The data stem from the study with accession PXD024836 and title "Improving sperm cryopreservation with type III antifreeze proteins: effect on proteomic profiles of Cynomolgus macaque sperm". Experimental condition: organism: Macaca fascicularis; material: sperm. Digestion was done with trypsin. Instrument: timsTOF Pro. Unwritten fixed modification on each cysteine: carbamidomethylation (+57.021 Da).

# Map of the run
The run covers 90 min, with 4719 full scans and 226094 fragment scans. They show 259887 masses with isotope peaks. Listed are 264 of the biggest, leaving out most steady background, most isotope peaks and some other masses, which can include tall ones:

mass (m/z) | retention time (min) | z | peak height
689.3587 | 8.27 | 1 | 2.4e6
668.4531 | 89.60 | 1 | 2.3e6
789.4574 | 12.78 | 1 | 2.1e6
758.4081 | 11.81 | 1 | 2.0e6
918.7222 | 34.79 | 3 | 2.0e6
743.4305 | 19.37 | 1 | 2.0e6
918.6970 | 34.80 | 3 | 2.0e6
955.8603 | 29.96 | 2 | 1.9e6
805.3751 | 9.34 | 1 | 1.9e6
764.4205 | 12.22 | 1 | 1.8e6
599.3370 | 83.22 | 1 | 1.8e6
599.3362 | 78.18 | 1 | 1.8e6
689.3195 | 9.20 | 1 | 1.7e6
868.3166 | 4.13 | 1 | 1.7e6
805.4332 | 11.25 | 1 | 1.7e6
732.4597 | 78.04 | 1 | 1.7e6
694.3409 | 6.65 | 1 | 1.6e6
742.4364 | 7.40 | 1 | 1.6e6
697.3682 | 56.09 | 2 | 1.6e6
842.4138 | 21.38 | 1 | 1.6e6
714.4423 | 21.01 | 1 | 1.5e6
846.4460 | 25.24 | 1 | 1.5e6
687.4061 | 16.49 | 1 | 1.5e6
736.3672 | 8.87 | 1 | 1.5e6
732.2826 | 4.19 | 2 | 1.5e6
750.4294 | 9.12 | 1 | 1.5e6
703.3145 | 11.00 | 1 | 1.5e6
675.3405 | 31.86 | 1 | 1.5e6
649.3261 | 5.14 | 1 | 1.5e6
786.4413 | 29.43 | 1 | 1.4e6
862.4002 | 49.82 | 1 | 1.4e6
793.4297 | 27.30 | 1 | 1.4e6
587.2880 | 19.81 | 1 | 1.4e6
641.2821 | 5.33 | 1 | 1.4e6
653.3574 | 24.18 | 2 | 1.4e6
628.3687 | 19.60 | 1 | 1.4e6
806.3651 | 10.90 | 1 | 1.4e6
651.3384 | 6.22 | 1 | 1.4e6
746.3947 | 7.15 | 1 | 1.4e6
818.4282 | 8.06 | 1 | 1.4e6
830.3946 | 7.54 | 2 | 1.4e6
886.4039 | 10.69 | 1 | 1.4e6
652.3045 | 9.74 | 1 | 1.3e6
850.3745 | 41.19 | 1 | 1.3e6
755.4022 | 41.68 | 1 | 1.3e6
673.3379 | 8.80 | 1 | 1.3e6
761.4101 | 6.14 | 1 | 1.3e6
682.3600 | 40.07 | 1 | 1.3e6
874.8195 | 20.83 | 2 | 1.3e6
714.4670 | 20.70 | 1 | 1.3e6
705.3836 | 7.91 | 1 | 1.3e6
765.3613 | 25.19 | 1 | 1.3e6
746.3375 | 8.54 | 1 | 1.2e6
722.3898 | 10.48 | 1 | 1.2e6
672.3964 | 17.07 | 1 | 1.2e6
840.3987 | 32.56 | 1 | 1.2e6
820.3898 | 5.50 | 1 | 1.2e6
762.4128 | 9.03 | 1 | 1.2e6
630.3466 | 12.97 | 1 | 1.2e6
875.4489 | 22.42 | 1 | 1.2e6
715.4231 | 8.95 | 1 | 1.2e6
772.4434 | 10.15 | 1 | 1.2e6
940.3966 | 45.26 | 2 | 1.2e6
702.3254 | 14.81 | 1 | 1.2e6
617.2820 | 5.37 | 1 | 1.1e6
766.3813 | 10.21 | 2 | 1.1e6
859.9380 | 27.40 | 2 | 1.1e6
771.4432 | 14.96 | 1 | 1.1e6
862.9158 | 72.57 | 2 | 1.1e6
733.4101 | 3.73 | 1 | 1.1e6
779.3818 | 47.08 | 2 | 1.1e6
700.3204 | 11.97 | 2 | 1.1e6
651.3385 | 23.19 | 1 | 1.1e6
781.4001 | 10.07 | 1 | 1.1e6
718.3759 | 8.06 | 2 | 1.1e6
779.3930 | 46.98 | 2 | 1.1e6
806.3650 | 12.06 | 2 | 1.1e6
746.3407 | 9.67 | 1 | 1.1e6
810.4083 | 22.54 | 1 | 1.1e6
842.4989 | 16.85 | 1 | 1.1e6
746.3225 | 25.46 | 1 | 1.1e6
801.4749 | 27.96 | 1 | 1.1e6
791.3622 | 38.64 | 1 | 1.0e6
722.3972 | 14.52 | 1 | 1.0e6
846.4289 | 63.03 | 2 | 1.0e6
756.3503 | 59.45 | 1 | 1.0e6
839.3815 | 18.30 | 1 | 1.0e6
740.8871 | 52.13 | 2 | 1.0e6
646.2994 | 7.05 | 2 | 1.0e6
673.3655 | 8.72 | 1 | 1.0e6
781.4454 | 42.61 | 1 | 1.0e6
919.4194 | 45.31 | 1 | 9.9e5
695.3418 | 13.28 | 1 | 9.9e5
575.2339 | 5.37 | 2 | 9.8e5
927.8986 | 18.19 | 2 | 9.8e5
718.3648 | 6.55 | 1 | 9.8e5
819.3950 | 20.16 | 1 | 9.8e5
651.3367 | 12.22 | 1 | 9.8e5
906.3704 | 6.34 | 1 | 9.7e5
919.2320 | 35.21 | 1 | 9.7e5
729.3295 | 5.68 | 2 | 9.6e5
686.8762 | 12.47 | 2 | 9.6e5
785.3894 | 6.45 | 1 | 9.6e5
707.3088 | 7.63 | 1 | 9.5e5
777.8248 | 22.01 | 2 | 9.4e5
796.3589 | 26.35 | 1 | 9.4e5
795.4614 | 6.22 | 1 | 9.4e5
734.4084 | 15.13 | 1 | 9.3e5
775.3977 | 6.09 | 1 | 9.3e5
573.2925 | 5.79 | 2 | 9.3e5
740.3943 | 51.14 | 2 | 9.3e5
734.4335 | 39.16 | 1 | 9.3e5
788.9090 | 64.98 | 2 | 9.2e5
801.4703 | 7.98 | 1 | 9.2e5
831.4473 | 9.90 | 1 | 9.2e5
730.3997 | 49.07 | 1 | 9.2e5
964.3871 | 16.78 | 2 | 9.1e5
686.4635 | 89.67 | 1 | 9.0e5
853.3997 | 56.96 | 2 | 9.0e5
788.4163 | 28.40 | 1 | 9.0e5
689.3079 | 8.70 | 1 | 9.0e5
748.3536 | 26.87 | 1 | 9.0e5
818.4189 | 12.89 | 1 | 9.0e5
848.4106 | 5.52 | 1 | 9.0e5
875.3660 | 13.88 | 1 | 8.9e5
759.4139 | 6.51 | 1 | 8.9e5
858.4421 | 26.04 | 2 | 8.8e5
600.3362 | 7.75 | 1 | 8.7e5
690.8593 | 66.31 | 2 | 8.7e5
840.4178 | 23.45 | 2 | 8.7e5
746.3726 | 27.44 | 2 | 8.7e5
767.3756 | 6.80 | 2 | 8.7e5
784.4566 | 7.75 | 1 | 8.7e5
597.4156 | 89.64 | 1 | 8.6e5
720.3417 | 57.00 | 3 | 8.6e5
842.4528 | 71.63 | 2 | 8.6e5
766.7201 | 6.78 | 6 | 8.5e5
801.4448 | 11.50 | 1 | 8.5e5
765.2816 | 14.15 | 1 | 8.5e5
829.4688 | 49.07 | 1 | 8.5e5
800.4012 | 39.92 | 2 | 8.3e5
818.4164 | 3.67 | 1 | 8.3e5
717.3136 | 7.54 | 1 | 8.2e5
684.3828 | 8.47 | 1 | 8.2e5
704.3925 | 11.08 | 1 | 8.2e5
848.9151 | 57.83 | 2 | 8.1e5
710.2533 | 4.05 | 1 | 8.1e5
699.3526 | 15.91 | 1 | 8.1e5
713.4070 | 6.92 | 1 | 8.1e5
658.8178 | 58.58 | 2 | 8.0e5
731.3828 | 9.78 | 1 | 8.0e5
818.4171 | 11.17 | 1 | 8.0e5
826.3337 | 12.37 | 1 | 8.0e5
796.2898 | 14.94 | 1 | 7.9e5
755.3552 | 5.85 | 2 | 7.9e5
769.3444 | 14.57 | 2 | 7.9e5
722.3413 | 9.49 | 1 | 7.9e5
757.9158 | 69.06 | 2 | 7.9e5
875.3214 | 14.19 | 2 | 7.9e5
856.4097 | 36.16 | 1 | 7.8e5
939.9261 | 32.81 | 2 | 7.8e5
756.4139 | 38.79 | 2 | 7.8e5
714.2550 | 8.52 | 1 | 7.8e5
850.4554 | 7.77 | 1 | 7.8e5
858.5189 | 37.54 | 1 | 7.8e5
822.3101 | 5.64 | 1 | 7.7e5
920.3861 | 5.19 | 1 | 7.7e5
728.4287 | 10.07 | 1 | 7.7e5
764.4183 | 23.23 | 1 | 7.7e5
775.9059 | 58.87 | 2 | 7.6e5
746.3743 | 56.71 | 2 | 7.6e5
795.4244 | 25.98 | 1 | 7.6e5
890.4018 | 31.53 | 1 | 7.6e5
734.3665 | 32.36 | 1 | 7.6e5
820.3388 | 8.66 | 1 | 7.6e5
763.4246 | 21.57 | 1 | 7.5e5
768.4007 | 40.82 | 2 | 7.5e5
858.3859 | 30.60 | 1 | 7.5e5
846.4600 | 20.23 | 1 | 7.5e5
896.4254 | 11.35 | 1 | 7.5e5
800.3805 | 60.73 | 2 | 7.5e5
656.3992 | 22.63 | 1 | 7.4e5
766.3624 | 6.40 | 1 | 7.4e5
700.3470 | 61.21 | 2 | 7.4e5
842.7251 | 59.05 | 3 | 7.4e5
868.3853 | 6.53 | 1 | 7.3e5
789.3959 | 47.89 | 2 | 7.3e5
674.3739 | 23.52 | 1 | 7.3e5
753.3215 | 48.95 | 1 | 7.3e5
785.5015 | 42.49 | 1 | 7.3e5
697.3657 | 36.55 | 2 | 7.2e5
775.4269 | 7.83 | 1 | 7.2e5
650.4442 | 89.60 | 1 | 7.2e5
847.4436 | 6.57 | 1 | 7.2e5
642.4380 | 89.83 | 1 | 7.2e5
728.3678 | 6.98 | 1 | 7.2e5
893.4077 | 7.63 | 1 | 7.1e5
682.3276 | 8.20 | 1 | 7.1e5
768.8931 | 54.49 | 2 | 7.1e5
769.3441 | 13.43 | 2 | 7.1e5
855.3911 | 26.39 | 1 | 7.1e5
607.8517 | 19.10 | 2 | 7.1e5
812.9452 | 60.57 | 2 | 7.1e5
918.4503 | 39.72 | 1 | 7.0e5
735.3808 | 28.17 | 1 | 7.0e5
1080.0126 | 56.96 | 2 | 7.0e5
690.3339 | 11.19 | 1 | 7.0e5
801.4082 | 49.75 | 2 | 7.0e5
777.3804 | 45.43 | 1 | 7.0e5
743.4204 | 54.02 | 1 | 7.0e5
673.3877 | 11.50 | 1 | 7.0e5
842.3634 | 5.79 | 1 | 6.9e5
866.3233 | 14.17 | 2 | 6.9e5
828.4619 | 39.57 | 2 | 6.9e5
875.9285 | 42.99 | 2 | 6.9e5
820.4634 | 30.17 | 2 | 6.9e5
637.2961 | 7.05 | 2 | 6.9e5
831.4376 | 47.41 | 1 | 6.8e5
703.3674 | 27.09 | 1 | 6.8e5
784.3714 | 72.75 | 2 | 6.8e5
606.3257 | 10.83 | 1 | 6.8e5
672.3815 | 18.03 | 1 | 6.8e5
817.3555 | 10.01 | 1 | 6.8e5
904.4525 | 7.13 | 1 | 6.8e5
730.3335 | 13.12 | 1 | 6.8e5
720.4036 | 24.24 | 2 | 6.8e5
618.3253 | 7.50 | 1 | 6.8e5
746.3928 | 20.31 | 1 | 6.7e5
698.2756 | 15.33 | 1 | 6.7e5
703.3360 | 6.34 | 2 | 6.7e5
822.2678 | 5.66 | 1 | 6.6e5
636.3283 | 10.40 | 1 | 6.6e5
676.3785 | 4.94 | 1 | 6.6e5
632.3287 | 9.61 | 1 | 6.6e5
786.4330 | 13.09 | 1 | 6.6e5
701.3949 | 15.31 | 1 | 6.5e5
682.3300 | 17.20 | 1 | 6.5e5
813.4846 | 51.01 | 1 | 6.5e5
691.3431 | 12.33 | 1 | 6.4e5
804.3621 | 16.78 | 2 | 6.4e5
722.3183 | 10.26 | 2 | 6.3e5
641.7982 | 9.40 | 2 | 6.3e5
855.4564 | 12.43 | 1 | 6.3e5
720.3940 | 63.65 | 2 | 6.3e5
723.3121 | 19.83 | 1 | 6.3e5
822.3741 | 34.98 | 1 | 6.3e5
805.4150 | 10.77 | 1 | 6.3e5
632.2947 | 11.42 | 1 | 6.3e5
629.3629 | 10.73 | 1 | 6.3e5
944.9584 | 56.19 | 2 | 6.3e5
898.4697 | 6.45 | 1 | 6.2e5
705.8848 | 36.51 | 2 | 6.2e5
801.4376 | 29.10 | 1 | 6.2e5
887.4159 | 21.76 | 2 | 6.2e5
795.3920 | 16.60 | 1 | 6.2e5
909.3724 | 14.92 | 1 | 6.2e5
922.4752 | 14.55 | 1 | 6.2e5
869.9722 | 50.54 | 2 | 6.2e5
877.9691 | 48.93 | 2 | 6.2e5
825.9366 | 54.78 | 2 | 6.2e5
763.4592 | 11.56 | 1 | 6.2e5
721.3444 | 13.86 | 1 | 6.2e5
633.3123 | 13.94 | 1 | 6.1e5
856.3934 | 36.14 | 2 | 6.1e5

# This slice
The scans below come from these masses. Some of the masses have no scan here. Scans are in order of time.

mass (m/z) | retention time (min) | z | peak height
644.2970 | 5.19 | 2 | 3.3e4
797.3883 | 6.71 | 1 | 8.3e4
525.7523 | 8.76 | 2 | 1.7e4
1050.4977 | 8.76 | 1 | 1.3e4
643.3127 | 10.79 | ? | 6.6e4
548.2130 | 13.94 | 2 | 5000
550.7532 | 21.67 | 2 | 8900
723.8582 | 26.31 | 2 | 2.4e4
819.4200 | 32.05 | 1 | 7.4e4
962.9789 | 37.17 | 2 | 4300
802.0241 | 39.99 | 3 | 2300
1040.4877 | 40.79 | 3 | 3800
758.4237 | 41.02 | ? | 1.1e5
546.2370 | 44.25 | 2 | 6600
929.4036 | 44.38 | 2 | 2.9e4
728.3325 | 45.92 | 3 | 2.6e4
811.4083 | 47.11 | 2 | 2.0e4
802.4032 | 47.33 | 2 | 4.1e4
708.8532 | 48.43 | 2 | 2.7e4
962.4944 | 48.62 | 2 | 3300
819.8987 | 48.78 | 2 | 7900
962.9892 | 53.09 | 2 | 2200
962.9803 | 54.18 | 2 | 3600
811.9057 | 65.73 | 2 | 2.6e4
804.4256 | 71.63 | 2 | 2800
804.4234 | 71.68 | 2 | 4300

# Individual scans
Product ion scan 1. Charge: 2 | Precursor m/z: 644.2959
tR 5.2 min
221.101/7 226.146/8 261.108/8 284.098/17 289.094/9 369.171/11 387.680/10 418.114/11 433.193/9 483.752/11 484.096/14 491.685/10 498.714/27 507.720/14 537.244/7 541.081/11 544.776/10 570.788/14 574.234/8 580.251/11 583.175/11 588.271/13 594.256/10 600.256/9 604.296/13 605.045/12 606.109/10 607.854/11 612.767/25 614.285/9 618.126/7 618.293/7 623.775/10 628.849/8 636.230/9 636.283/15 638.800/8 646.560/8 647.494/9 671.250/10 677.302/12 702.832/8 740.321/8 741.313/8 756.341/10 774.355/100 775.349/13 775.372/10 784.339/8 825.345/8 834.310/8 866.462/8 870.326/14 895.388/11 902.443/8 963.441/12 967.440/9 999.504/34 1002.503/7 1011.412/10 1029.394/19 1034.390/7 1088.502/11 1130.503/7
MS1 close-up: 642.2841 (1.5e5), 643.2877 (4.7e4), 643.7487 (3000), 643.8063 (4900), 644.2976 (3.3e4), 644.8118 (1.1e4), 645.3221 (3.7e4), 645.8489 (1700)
Labelled peaks:
  289.094 b2
  387.680 y6++
  418.114 int. PCC
  580.251 y4
  594.256 b5-NH3
  677.302 y5
  774.355 y6
  902.443 y7
  999.504 y8
Call: CQPKPPCCIK (high)

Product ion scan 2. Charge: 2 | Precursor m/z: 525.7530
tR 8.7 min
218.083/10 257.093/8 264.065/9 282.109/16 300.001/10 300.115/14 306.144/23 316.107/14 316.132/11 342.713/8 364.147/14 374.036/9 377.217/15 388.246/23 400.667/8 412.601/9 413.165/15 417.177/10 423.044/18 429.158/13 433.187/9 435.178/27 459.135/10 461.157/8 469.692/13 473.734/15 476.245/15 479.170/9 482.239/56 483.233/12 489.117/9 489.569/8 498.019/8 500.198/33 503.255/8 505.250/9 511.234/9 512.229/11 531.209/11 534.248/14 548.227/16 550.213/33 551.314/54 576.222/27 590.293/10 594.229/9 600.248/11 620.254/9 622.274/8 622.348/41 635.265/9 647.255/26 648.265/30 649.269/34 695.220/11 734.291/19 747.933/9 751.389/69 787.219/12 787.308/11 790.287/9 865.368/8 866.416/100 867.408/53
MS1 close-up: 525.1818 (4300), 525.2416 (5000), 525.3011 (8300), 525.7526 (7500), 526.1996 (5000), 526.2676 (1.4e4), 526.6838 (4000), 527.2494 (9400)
Labelled peaks:
  282.109 b3-H2O
  300.115 b3
  306.144 int. AYA
  364.147 int. EAY
  388.246 y4
  413.165 int. PDEA
  429.158 b4
  479.170 int. DEAY
  482.239 y9++
  500.198 b5
  551.314 y5
  576.222 int. PDEAY
  622.348 y6
  734.291 b7
  751.389 y7
  866.416 y8
Call: SPDEAYAVAK (high)

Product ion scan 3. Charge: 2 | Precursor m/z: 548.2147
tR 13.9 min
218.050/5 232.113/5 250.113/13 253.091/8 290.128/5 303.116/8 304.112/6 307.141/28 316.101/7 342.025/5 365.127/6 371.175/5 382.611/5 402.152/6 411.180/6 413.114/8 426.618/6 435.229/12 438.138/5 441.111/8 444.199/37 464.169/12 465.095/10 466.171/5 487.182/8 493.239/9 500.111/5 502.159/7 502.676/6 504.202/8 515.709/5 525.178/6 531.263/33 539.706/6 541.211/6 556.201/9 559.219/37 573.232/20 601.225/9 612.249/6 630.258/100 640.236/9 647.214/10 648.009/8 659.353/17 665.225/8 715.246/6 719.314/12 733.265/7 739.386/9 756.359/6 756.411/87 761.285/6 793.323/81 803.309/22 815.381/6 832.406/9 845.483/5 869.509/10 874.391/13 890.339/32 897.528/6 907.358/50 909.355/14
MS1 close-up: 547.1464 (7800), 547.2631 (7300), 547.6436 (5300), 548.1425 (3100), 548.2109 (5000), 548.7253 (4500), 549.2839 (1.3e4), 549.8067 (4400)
Labelled peaks:
  253.091 int. DH
  303.116 b3
  307.141 y2
  444.199 y3
  466.171 b4
  539.706 prec-NH3++
  541.211 y4-H2O
  559.219 y4
  612.249 y5-H2O
  630.258 y5
  793.323 y6
  890.339 y7-NH3
  907.358 y7
Call: GMNYADHCK (high)

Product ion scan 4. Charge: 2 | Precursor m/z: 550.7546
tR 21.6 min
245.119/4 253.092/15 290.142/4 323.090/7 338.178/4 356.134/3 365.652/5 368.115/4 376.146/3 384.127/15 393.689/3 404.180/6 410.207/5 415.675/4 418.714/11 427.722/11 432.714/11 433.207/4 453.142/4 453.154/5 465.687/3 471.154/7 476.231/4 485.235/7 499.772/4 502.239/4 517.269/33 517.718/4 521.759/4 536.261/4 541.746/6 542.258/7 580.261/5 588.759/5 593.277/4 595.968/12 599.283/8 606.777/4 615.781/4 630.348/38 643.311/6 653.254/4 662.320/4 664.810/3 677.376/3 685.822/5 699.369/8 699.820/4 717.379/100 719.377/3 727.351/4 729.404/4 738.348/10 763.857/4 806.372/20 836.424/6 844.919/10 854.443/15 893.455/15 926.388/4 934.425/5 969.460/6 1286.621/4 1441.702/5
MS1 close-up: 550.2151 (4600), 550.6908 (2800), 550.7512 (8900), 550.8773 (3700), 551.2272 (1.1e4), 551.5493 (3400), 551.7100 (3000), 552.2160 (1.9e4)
Labelled peaks:
  253.092 int. DH
  290.142 y2
  338.178 int. HSI
  356.134 a3
  384.127 b3
  404.180 y3
  418.714 y7-H2O++
  427.722 y7++
  471.154 b4
  476.231 y8-H2O++
  485.235 y8++
  517.269 y4
  541.746 prec-H2O++
  630.348 y5
  699.369 y6-H2O
  717.379 y6
  836.424 y7-H2O
  854.443 y7
  926.388 b8
  969.460 y8
Call: MDHSILNDR (high)

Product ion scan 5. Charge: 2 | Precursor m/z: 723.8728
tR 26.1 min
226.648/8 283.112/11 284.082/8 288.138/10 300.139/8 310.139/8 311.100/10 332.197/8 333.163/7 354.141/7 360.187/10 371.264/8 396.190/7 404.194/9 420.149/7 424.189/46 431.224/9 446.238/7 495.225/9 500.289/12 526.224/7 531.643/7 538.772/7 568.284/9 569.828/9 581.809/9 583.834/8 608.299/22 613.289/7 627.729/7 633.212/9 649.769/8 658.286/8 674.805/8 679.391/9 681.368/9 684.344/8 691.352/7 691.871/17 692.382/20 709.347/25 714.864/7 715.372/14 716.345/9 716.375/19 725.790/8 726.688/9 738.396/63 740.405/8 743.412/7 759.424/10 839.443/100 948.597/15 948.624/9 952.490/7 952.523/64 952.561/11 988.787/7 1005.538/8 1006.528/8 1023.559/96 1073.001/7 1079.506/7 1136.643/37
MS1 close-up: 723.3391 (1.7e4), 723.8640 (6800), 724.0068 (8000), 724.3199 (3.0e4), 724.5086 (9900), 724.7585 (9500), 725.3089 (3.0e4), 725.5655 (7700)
Labelled peaks:
  283.112 a2
  311.100 b2
  360.187 b3-CH4SO
  396.190 a3
  424.189 b3
  431.224 b4-CH4SO
  495.225 b4
  568.284 y5
  608.299 b5
  681.368 y6
  691.352 b6-H2O
  691.871 prec-CH4SO++
  709.347 b6
  714.864 prec-H2O++
  715.372 prec-NH3++
  738.396 y7
  839.443 y8
  952.523 y9
  1005.538 y10-H2O
  1006.528 y10-NH3
  1023.559 y10
  1136.643 y11
Call: M(ox)YIALTGLQHAGR (high)

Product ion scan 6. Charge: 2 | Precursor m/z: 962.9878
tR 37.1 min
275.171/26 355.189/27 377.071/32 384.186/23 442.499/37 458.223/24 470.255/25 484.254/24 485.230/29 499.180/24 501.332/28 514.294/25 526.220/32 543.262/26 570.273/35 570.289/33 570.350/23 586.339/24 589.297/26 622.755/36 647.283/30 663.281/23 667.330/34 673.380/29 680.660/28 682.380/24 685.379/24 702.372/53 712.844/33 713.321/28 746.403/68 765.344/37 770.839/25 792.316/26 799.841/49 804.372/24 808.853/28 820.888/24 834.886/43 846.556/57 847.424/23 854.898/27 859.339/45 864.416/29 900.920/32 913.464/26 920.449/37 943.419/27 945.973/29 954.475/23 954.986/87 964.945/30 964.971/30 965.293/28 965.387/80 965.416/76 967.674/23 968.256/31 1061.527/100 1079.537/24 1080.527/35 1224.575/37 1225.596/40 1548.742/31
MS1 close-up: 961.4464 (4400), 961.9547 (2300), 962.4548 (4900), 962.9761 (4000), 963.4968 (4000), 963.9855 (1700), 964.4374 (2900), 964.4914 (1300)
Labelled peaks:
  275.171 y3
  501.332 y5
  570.289 b6-H2O
  847.424 b8-NH3
  913.464 y17++
  954.475 prec-NH3++
  1061.527 y10
  1079.537 b10
Call: VVSQSSIYSQTEN(deam)LIAGK (very low)

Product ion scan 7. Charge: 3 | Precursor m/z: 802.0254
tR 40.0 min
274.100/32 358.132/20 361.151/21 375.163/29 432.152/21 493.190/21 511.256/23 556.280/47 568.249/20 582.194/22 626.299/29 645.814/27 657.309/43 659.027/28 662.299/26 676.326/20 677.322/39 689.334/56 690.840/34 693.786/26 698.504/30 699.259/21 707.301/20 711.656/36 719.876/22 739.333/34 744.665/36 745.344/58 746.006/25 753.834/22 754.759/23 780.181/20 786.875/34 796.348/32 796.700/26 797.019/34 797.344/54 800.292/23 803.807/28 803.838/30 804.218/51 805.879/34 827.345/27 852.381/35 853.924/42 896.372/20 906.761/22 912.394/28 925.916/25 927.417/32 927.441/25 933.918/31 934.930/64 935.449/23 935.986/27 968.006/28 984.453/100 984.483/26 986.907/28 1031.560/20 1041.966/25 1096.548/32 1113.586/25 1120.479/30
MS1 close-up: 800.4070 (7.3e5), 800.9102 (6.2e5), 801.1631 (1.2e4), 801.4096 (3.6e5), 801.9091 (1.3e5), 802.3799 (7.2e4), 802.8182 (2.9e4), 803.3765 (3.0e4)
Labelled peaks:
  274.100 b3
  361.151 int. TCV
  556.280 y9++
  676.326 y5
  689.334 y11++
  739.333 b13++
  796.348 prec-NH3+++
  853.924 y14++
  896.372 b8
  927.441 y7
  933.918 y15++
  984.453 y16++
  1120.479 b19-H2O++
Call: GDTYTCVVMHEALHNHYTQK (medium)

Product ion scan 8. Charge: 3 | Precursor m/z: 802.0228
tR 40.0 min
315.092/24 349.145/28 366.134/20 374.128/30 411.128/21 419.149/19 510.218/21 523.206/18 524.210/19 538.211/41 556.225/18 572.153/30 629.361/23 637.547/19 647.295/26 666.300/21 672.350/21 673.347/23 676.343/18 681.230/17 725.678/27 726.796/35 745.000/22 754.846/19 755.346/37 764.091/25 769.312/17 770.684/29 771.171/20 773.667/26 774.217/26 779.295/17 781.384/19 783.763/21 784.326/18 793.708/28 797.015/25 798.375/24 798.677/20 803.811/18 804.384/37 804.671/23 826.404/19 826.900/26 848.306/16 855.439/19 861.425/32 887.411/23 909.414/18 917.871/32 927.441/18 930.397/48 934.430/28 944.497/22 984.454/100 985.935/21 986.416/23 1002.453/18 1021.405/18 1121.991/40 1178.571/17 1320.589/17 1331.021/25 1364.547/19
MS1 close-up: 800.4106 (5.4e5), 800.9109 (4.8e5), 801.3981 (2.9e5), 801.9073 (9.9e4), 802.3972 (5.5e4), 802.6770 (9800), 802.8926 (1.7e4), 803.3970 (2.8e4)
Labelled peaks:
  419.149 b4-H2O
  510.218 a5
  538.211 b5
  676.343 y5
  754.846 y12++
  779.295 b7-H2O
  804.384 y13++
  909.414 y7-H2O
  927.441 y7
  984.454 y16++
  1364.547 b12
Call: GDTYTCVVMHEALHNHYTQK (fairly high)

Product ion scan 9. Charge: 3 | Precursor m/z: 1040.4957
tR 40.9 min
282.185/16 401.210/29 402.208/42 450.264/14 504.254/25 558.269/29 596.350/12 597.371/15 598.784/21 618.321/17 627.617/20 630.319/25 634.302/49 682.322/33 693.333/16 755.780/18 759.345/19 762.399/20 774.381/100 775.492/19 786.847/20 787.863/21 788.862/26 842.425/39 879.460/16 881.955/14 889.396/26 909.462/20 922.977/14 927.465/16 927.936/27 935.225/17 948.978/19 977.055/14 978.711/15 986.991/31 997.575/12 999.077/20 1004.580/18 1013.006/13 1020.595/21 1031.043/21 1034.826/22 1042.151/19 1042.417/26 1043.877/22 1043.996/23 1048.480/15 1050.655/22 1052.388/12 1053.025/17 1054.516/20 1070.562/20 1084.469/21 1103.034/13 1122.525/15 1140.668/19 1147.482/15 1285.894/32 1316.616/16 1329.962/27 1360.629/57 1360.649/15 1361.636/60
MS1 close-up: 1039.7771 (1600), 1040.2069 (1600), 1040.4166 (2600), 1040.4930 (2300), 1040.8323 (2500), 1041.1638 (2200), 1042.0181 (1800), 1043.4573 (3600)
Labelled peaks:
  401.210 y3
  450.264 int. PAPAL
  630.319 y6
  682.322 b14++
  759.345 y7
  774.381 b16++
  786.847 y14++
  879.460 b18++
  922.977 b19++
  927.465 y17++
  986.991 b20++
  1034.826 prec-NH3+++
  1043.996 b21-NH3++
  1147.482 y10
  1316.616 y25++
Call: VPHPGGAPQPCPAPALPISQMQEESAAPER (fairly high)

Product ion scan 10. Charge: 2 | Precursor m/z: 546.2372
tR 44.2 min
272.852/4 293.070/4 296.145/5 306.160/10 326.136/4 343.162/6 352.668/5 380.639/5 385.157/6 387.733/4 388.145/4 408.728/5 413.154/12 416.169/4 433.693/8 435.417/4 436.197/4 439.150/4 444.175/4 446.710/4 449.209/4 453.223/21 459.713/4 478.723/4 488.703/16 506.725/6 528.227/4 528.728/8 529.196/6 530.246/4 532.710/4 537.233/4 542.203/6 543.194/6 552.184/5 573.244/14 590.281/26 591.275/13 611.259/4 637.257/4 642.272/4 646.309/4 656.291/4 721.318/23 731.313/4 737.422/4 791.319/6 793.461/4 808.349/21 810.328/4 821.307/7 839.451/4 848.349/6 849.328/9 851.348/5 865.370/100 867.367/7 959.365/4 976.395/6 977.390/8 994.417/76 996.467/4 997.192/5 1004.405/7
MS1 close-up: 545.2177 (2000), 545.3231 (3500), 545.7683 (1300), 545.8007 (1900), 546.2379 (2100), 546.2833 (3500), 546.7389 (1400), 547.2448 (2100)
Labelled peaks:
  306.160 y2
  413.154 int. GSMH
  416.169 int. MHF
  436.197 y3-NH3
  453.223 y3
  488.703 y8-H2O++
  537.233 prec-H2O++
  573.244 y4-NH3
  590.281 y4
  721.318 y5
  791.319 y6-NH3
  808.349 y6
  848.349 y7-NH3
  865.370 y7
  976.395 y8-H2O
  977.390 y8-NH3
  994.417 y8
Call: PEGSMHFMR (high)

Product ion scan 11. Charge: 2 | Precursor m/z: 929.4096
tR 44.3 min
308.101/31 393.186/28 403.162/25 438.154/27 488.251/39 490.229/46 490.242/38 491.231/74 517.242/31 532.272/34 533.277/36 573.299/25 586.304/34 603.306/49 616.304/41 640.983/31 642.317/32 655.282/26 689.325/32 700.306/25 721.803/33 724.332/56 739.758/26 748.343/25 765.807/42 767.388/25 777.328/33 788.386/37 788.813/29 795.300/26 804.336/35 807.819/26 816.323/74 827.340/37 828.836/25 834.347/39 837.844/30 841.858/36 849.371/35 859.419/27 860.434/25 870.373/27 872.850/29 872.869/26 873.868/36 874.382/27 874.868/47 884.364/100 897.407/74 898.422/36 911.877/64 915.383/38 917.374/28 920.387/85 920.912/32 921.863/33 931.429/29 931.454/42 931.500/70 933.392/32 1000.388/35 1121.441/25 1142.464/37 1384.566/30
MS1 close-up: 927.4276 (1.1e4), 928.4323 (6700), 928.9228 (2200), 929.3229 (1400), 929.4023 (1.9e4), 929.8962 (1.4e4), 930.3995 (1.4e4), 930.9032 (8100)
Labelled peaks:
  490.242 y3
  532.272 b5
  603.306 b6
  642.317 b7-H2O
  724.332 y5
  788.386 b9
  807.819 y15-NH3++
  816.323 y15++
  859.419 b10
  872.869 y16++
  884.364 y6
  897.407 prec-CH4SO++
  920.387 prec-H2O++
Call: LLGTM(ox)AGGAADCSFWER (high)

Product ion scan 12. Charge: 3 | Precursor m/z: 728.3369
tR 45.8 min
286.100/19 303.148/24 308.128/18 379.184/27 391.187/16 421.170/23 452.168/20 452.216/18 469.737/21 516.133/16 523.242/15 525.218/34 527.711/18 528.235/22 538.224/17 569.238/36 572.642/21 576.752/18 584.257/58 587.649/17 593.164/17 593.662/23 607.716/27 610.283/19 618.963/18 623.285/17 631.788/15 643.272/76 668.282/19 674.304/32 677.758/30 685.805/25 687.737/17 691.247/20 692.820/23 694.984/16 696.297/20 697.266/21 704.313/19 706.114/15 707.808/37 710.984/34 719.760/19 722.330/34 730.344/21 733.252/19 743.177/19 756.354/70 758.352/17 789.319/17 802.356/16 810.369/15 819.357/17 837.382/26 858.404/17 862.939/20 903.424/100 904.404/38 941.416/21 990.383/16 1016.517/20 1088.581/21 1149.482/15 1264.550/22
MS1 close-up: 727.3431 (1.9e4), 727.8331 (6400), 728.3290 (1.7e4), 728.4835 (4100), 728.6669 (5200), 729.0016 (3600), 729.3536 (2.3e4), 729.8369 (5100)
Labelled peaks:
  303.148 a3
  391.187 y3
  452.216 y7++
  569.238 b5
  584.257 b11++
  631.788 b12-H2O++
  643.272 y5
  674.304 y11++
  722.330 prec-H2O+++
  756.354 y6
  858.404 y15++
  903.424 y7
  1016.517 y8
  1149.482 b11-H2O
Call: CGIHTGPLEDSLFLDHSER (fairly high)

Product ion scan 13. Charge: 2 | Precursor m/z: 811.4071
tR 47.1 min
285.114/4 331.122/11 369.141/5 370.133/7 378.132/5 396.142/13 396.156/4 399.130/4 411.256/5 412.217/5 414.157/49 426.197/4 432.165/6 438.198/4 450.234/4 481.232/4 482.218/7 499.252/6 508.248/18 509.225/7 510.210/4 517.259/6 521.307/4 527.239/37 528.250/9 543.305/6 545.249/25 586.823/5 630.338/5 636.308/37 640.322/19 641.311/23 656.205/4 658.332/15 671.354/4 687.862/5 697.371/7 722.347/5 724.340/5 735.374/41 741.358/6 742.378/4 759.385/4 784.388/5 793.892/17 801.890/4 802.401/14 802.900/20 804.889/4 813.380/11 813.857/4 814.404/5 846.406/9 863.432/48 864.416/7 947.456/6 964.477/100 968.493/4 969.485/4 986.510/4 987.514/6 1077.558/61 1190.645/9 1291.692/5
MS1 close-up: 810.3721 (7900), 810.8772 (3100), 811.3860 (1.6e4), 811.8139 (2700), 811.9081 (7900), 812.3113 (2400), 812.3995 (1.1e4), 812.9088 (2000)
Labelled peaks:
  331.122 b3
  414.157 b4-H2O
  432.165 b4
  508.248 y4
  517.259 a5
  527.239 b5-H2O
  545.249 b5
  586.823 y10-H2O++
  630.338 a6
  636.308 y5
  640.322 b6-H2O
  641.311 b6-NH3
  658.332 b6
  687.862 y12-H2O++
  735.374 y6
  741.358 b7-H2O
  759.385 b7
  802.401 prec-H2O++
  802.900 prec-NH3++
  846.406 y7-NH3
  863.432 y7
  947.456 y8-NH3
  964.477 y8
  968.493 b9-H2O
  969.485 b9-NH3
  986.510 b9
  1077.558 y9
  1190.645 y10
  1291.692 y11
Call: DNTTLLTQVQTTMR (high)

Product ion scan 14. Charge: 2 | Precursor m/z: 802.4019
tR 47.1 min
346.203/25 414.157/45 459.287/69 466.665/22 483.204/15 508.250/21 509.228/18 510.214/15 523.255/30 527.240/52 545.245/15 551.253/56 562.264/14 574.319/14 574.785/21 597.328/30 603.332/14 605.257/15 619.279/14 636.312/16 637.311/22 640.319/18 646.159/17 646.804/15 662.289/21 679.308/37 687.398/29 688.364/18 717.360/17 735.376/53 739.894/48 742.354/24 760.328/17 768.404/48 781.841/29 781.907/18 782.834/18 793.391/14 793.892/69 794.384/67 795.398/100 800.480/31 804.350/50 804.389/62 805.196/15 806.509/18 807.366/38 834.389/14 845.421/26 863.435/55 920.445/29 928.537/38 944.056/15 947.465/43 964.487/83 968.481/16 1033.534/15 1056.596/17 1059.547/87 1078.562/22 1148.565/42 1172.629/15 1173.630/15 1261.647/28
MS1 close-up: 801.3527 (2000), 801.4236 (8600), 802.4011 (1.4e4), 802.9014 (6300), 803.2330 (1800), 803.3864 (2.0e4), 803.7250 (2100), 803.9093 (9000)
Labelled peaks:
  414.157 b4-H2O
  508.250 y4
  527.240 b5-H2O
  545.245 b5
  619.279 y5-NH3
  636.312 y5
  640.319 b6-H2O
  717.360 y6-H2O
  735.376 y6
  793.391 prec-H2O++
  793.892 prec-NH3++
  845.421 y7-H2O
  863.435 y7
  968.481 b9
  1059.547 y9
  1078.562 b10-H2O
  1172.629 y10
  1173.630 y10 iso1
Call: DNTTLLT(-h2o)QVQTTMR (very low) or DNT(-h2o)TLLTQVQTTMR (very low) or DNTT(-h2o)LLTQVQTTMR (very low) or D(-h2o)NTTLLTQVQTTMR (very low)

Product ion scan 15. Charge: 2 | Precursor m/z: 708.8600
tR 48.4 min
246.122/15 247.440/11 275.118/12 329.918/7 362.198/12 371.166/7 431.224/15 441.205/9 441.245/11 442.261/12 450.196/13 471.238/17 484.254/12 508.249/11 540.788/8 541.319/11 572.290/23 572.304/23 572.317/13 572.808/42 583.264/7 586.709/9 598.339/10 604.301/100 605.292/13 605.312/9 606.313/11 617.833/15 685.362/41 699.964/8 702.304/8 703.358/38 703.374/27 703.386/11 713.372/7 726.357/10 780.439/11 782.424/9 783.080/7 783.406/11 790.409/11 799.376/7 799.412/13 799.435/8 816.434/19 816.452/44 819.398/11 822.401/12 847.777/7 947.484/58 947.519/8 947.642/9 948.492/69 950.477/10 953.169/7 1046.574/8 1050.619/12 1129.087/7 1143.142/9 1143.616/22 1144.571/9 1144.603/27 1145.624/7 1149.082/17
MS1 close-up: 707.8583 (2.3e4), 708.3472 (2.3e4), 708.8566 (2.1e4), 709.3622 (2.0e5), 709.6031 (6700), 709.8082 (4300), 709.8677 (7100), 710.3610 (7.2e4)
Labelled peaks:
  246.122 a2
  362.198 y4
  371.166 b3
  572.317 y12++
  583.264 b5-H2O
  604.301 y7
  685.362 y8-H2O
  703.374 y8
  799.435 y9-NH3
  816.452 y9
  947.484 y10
  948.492 y10 iso1
  1046.574 y11
  1143.616 y12
Call: SWPVMLVGNAGTGK (high)

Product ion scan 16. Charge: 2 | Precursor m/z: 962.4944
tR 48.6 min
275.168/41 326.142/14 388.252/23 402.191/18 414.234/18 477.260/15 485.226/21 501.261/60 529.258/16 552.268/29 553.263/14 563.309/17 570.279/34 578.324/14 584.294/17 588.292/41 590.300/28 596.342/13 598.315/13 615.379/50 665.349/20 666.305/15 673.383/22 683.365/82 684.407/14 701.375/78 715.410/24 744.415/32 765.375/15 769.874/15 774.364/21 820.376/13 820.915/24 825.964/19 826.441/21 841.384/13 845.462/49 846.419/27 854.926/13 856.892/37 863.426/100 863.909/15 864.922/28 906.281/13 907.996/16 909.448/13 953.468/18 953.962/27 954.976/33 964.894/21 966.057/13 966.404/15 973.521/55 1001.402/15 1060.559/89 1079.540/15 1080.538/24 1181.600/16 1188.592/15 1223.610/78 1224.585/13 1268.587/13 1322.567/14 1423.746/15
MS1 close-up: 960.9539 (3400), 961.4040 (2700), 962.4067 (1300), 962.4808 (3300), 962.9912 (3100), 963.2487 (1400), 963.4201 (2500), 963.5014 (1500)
Labelled peaks:
  275.168 y3
  388.252 y4
  402.191 int. VSQS
  414.234 b4
  501.261 b5
  570.279 b6-H2O
  588.292 b6
  615.379 y6
  673.383 a7
  683.365 b7-H2O
  701.375 b7
  744.415 y7
  845.462 y8
  846.419 b8-H2O
  863.426 y16++
  973.521 y9
  1060.559 y10
  1223.610 y11
Call: VVSQSSIYSQTENLIAGK (high)

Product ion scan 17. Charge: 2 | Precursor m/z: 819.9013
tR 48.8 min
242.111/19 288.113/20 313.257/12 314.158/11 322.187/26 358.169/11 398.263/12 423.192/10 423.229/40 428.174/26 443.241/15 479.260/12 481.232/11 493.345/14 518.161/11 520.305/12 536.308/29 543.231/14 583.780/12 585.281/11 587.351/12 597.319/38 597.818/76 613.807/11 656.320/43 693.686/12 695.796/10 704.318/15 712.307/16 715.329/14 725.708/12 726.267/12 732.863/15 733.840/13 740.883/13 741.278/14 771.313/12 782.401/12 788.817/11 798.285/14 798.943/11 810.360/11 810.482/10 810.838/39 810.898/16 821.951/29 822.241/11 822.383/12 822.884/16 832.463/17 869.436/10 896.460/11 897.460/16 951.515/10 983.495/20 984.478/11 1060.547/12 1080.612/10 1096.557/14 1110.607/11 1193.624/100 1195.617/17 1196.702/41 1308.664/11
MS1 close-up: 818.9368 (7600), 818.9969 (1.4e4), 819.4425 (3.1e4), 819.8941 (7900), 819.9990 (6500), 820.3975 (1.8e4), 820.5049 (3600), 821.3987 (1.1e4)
Labelled peaks:
  242.111 b3-H2O
  322.187 y2
  423.229 y3
  428.174 b5-H2O
  536.308 y4
  543.231 b6
  597.319 y10++
  656.320 b7
  740.883 y13++
  810.898 prec-H2O++
  832.463 y7-CH4SO
  896.460 y7
  983.495 y8
  1096.557 y9
  1193.624 y10
  1308.664 y11
Call: ASTADPLSNM(ox)VLTFR (high)

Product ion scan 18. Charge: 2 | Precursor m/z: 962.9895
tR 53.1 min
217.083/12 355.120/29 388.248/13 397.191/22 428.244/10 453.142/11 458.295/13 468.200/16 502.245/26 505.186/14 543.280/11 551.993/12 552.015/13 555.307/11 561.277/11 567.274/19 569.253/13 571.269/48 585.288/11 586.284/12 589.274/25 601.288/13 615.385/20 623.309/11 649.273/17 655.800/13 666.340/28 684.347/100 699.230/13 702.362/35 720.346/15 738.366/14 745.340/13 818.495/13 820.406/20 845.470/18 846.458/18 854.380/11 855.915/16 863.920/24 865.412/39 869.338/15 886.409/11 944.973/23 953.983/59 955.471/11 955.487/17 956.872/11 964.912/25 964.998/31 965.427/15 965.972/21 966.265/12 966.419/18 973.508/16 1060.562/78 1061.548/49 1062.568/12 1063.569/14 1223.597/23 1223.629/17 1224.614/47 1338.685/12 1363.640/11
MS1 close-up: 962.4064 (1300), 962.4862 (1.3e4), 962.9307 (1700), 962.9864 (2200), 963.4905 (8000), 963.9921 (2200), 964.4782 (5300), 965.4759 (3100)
Against scan 16, this peptide measures about 0.99 Da heavier. Shared peaks include scan 16's y4, y6, y8, y9, y10 and y11. Moved by the same mass, divided by the ion's charge: that scan's b5 to 502.245, b6 to 589.274, b7 to 702.362, y16++ to 863.920.
Labelled peaks:
  388.248 y4
  502.245 b5
  571.269 b6-H2O
  589.274 b6
  615.385 y6
  684.347 b7-H2O
  702.362 b7
  820.406 y15++
  845.470 y8
  863.920 y16++
  865.412 b8
  953.983 prec-H2O++
  973.508 y9
  1060.562 y10
  1223.629 y11
Call: VVSQ(deam)SSIYSQTENLIAGK (fairly high)

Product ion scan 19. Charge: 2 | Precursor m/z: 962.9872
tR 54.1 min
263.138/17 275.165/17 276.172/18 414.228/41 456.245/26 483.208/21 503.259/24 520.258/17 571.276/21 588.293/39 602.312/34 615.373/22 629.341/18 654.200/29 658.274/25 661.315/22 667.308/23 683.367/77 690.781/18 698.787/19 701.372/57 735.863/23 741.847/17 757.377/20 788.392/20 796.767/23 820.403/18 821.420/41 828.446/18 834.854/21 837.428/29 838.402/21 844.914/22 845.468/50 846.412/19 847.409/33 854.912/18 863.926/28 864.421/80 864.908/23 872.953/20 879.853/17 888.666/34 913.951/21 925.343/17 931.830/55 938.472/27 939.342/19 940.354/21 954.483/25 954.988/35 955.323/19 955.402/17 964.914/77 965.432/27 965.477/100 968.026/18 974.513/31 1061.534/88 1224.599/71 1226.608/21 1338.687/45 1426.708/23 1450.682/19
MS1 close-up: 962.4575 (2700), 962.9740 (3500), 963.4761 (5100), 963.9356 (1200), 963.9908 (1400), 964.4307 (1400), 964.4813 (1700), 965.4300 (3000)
Same precursor as scan 18. A modification may sit on another residue here, which would move the fragments between the two sites. Shared peaks include scan 18's y6, y8, y15++ and y16++.
Labelled peaks:
  275.165 y3
  414.228 b4
  571.276 b6-NH3
  588.293 b6
  615.373 y6
  683.367 b7-H2O
  701.372 b7
  820.403 y15++
  828.446 y8-NH3
  845.468 y8
  846.412 b8-H2O
  847.409 b8-NH3
  854.912 y16-H2O++
  863.926 y16++
  864.421 b8
  954.483 prec-NH3++
  954.988 prec-NH3++ iso1
  974.513 y9
  1061.534 y10
  1224.599 y11
Call: VVSQSSIYSQ(deam)TENLIAGK (high)

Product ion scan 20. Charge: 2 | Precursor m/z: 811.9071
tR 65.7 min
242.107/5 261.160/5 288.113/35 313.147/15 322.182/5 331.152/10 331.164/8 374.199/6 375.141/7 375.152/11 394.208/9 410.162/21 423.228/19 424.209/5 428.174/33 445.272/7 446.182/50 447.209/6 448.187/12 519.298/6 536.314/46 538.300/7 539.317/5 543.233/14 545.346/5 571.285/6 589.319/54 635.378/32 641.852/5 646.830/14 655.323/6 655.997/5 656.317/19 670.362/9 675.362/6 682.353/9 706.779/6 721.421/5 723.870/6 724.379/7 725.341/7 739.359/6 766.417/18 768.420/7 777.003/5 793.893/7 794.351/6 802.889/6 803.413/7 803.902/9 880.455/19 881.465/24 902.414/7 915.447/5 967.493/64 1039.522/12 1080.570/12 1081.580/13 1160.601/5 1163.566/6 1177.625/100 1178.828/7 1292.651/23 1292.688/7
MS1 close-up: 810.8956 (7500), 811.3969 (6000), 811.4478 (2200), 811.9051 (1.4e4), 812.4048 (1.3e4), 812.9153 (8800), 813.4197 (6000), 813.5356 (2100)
Compared with scan 17, this peptide measures about 15.99 Da lighter. Recurring here: that scan's b6, b7, y2, y3 and y4. Moved by the same mass, divided by the ion's charge: scan 17's y7 to 880.455, y8 to 967.493, y9 to 1080.570, y10 to 1177.625, y10++ to 589.319.
Labelled peaks:
  242.107 b3-H2O
  288.113 int. TAD
  313.147 b4-H2O
  322.182 y2
  331.164 b4
  423.228 y3
  428.174 b5-H2O
  446.182 b5
  536.314 y4
  543.233 b6
  589.319 y10++
  635.378 y5
  646.830 y11++
  656.317 b7
  682.353 y12++
  723.870 y13-H2O++
  725.341 b8-H2O
  766.417 y6
  802.889 prec-H2O++
  880.455 y7
  967.493 y8
  1080.570 y9
  1081.580 y9 iso1
  1160.601 y10-NH3
  1177.625 y10
  1292.651 y11
Call: ASTADPLSNMVLTFR (high)

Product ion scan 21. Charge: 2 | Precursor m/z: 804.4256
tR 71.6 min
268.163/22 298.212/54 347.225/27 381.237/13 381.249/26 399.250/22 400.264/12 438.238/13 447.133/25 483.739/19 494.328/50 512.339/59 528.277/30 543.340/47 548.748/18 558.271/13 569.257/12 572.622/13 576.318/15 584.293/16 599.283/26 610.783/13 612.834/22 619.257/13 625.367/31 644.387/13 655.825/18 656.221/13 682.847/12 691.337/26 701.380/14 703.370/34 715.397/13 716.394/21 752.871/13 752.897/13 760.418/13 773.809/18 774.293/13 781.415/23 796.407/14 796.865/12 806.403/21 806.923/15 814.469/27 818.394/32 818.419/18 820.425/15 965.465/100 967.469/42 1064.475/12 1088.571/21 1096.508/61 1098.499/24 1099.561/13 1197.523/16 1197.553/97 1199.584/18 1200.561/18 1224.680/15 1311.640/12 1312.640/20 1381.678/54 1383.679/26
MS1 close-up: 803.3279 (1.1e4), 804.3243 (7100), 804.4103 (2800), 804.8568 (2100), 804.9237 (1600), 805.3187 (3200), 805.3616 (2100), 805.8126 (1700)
Labelled peaks:
  298.212 b3
  347.225 y3
  494.328 b5-H2O
  512.339 b5
  543.340 y5
  548.748 y9++
  599.283 y10++
  625.367 b6-H2O
  655.825 y11++
  691.337 y12++
  703.370 y6
  818.419 y7
  965.465 y8
  1096.508 y9
  1197.553 y10
  1381.678 y12
Call: LIALTMFDCPVSLK (high)

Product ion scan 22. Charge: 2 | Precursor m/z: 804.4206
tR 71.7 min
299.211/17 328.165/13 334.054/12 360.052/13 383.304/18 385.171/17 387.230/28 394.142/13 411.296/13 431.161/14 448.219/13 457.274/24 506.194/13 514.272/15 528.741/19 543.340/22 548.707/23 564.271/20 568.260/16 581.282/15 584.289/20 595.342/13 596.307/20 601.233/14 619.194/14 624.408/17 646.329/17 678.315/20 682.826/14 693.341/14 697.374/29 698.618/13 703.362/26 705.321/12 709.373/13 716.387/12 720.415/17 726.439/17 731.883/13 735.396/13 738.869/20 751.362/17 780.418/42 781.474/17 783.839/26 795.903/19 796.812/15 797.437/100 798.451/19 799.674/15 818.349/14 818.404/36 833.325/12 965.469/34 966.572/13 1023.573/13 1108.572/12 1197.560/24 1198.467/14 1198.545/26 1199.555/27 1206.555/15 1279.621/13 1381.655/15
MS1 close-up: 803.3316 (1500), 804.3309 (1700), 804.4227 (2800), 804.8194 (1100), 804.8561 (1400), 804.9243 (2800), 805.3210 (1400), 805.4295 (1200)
Same precursor as scan 21 and at about the same time. Recurring here: that scan's y5, y7, y8 and y10.
Labelled peaks:
  411.296 b4
  543.340 y5
  682.826 y12-NH3++
  738.869 y13-H2O++
  795.903 prec-NH3++
  818.404 y7
  965.469 y8
  1197.560 y10
Call: LIALTMFDCPVSLK (medium)

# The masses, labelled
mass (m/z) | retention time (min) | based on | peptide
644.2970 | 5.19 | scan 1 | CQPKPPCCIK
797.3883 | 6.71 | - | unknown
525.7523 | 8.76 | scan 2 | SPDEAYAVAK
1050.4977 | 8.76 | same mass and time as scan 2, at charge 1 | SPDEAYAVAK
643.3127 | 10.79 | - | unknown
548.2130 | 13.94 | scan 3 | GMNYADHCK
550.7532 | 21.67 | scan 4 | MDHSILNDR
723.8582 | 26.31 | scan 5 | M(ox)YIALTGLQHAGR
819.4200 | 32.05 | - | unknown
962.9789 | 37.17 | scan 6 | VVSQSSIYSQTEN(deam)LIAGK (only a guess)
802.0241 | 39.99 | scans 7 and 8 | GDTYTCVVMHEALHNHYTQK
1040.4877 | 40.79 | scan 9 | VPHPGGAPQPCPAPALPISQMQEESAAPER
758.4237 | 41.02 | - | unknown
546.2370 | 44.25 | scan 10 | PEGSMHFMR
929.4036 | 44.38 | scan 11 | LLGTM(ox)AGGAADCSFWER
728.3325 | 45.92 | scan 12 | CGIHTGPLEDSLFLDHSER
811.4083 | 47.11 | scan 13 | DNTTLLTQVQTTMR
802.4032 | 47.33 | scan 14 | DNTTLLT(-h2o)QVQTTMR (only a guess)
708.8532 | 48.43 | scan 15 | SWPVMLVGNAGTGK
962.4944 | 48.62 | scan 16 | VVSQSSIYSQTENLIAGK
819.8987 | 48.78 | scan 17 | ASTADPLSNM(ox)VLTFR
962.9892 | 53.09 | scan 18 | VVSQ(deam)SSIYSQTENLIAGK
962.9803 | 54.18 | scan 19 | VVSQSSIYSQ(deam)TENLIAGK
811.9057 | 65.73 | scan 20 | ASTADPLSNMVLTFR
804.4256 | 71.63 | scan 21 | LIALTMFDCPVSLK
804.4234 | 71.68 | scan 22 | LIALTMFDCPVSLK (uncertain)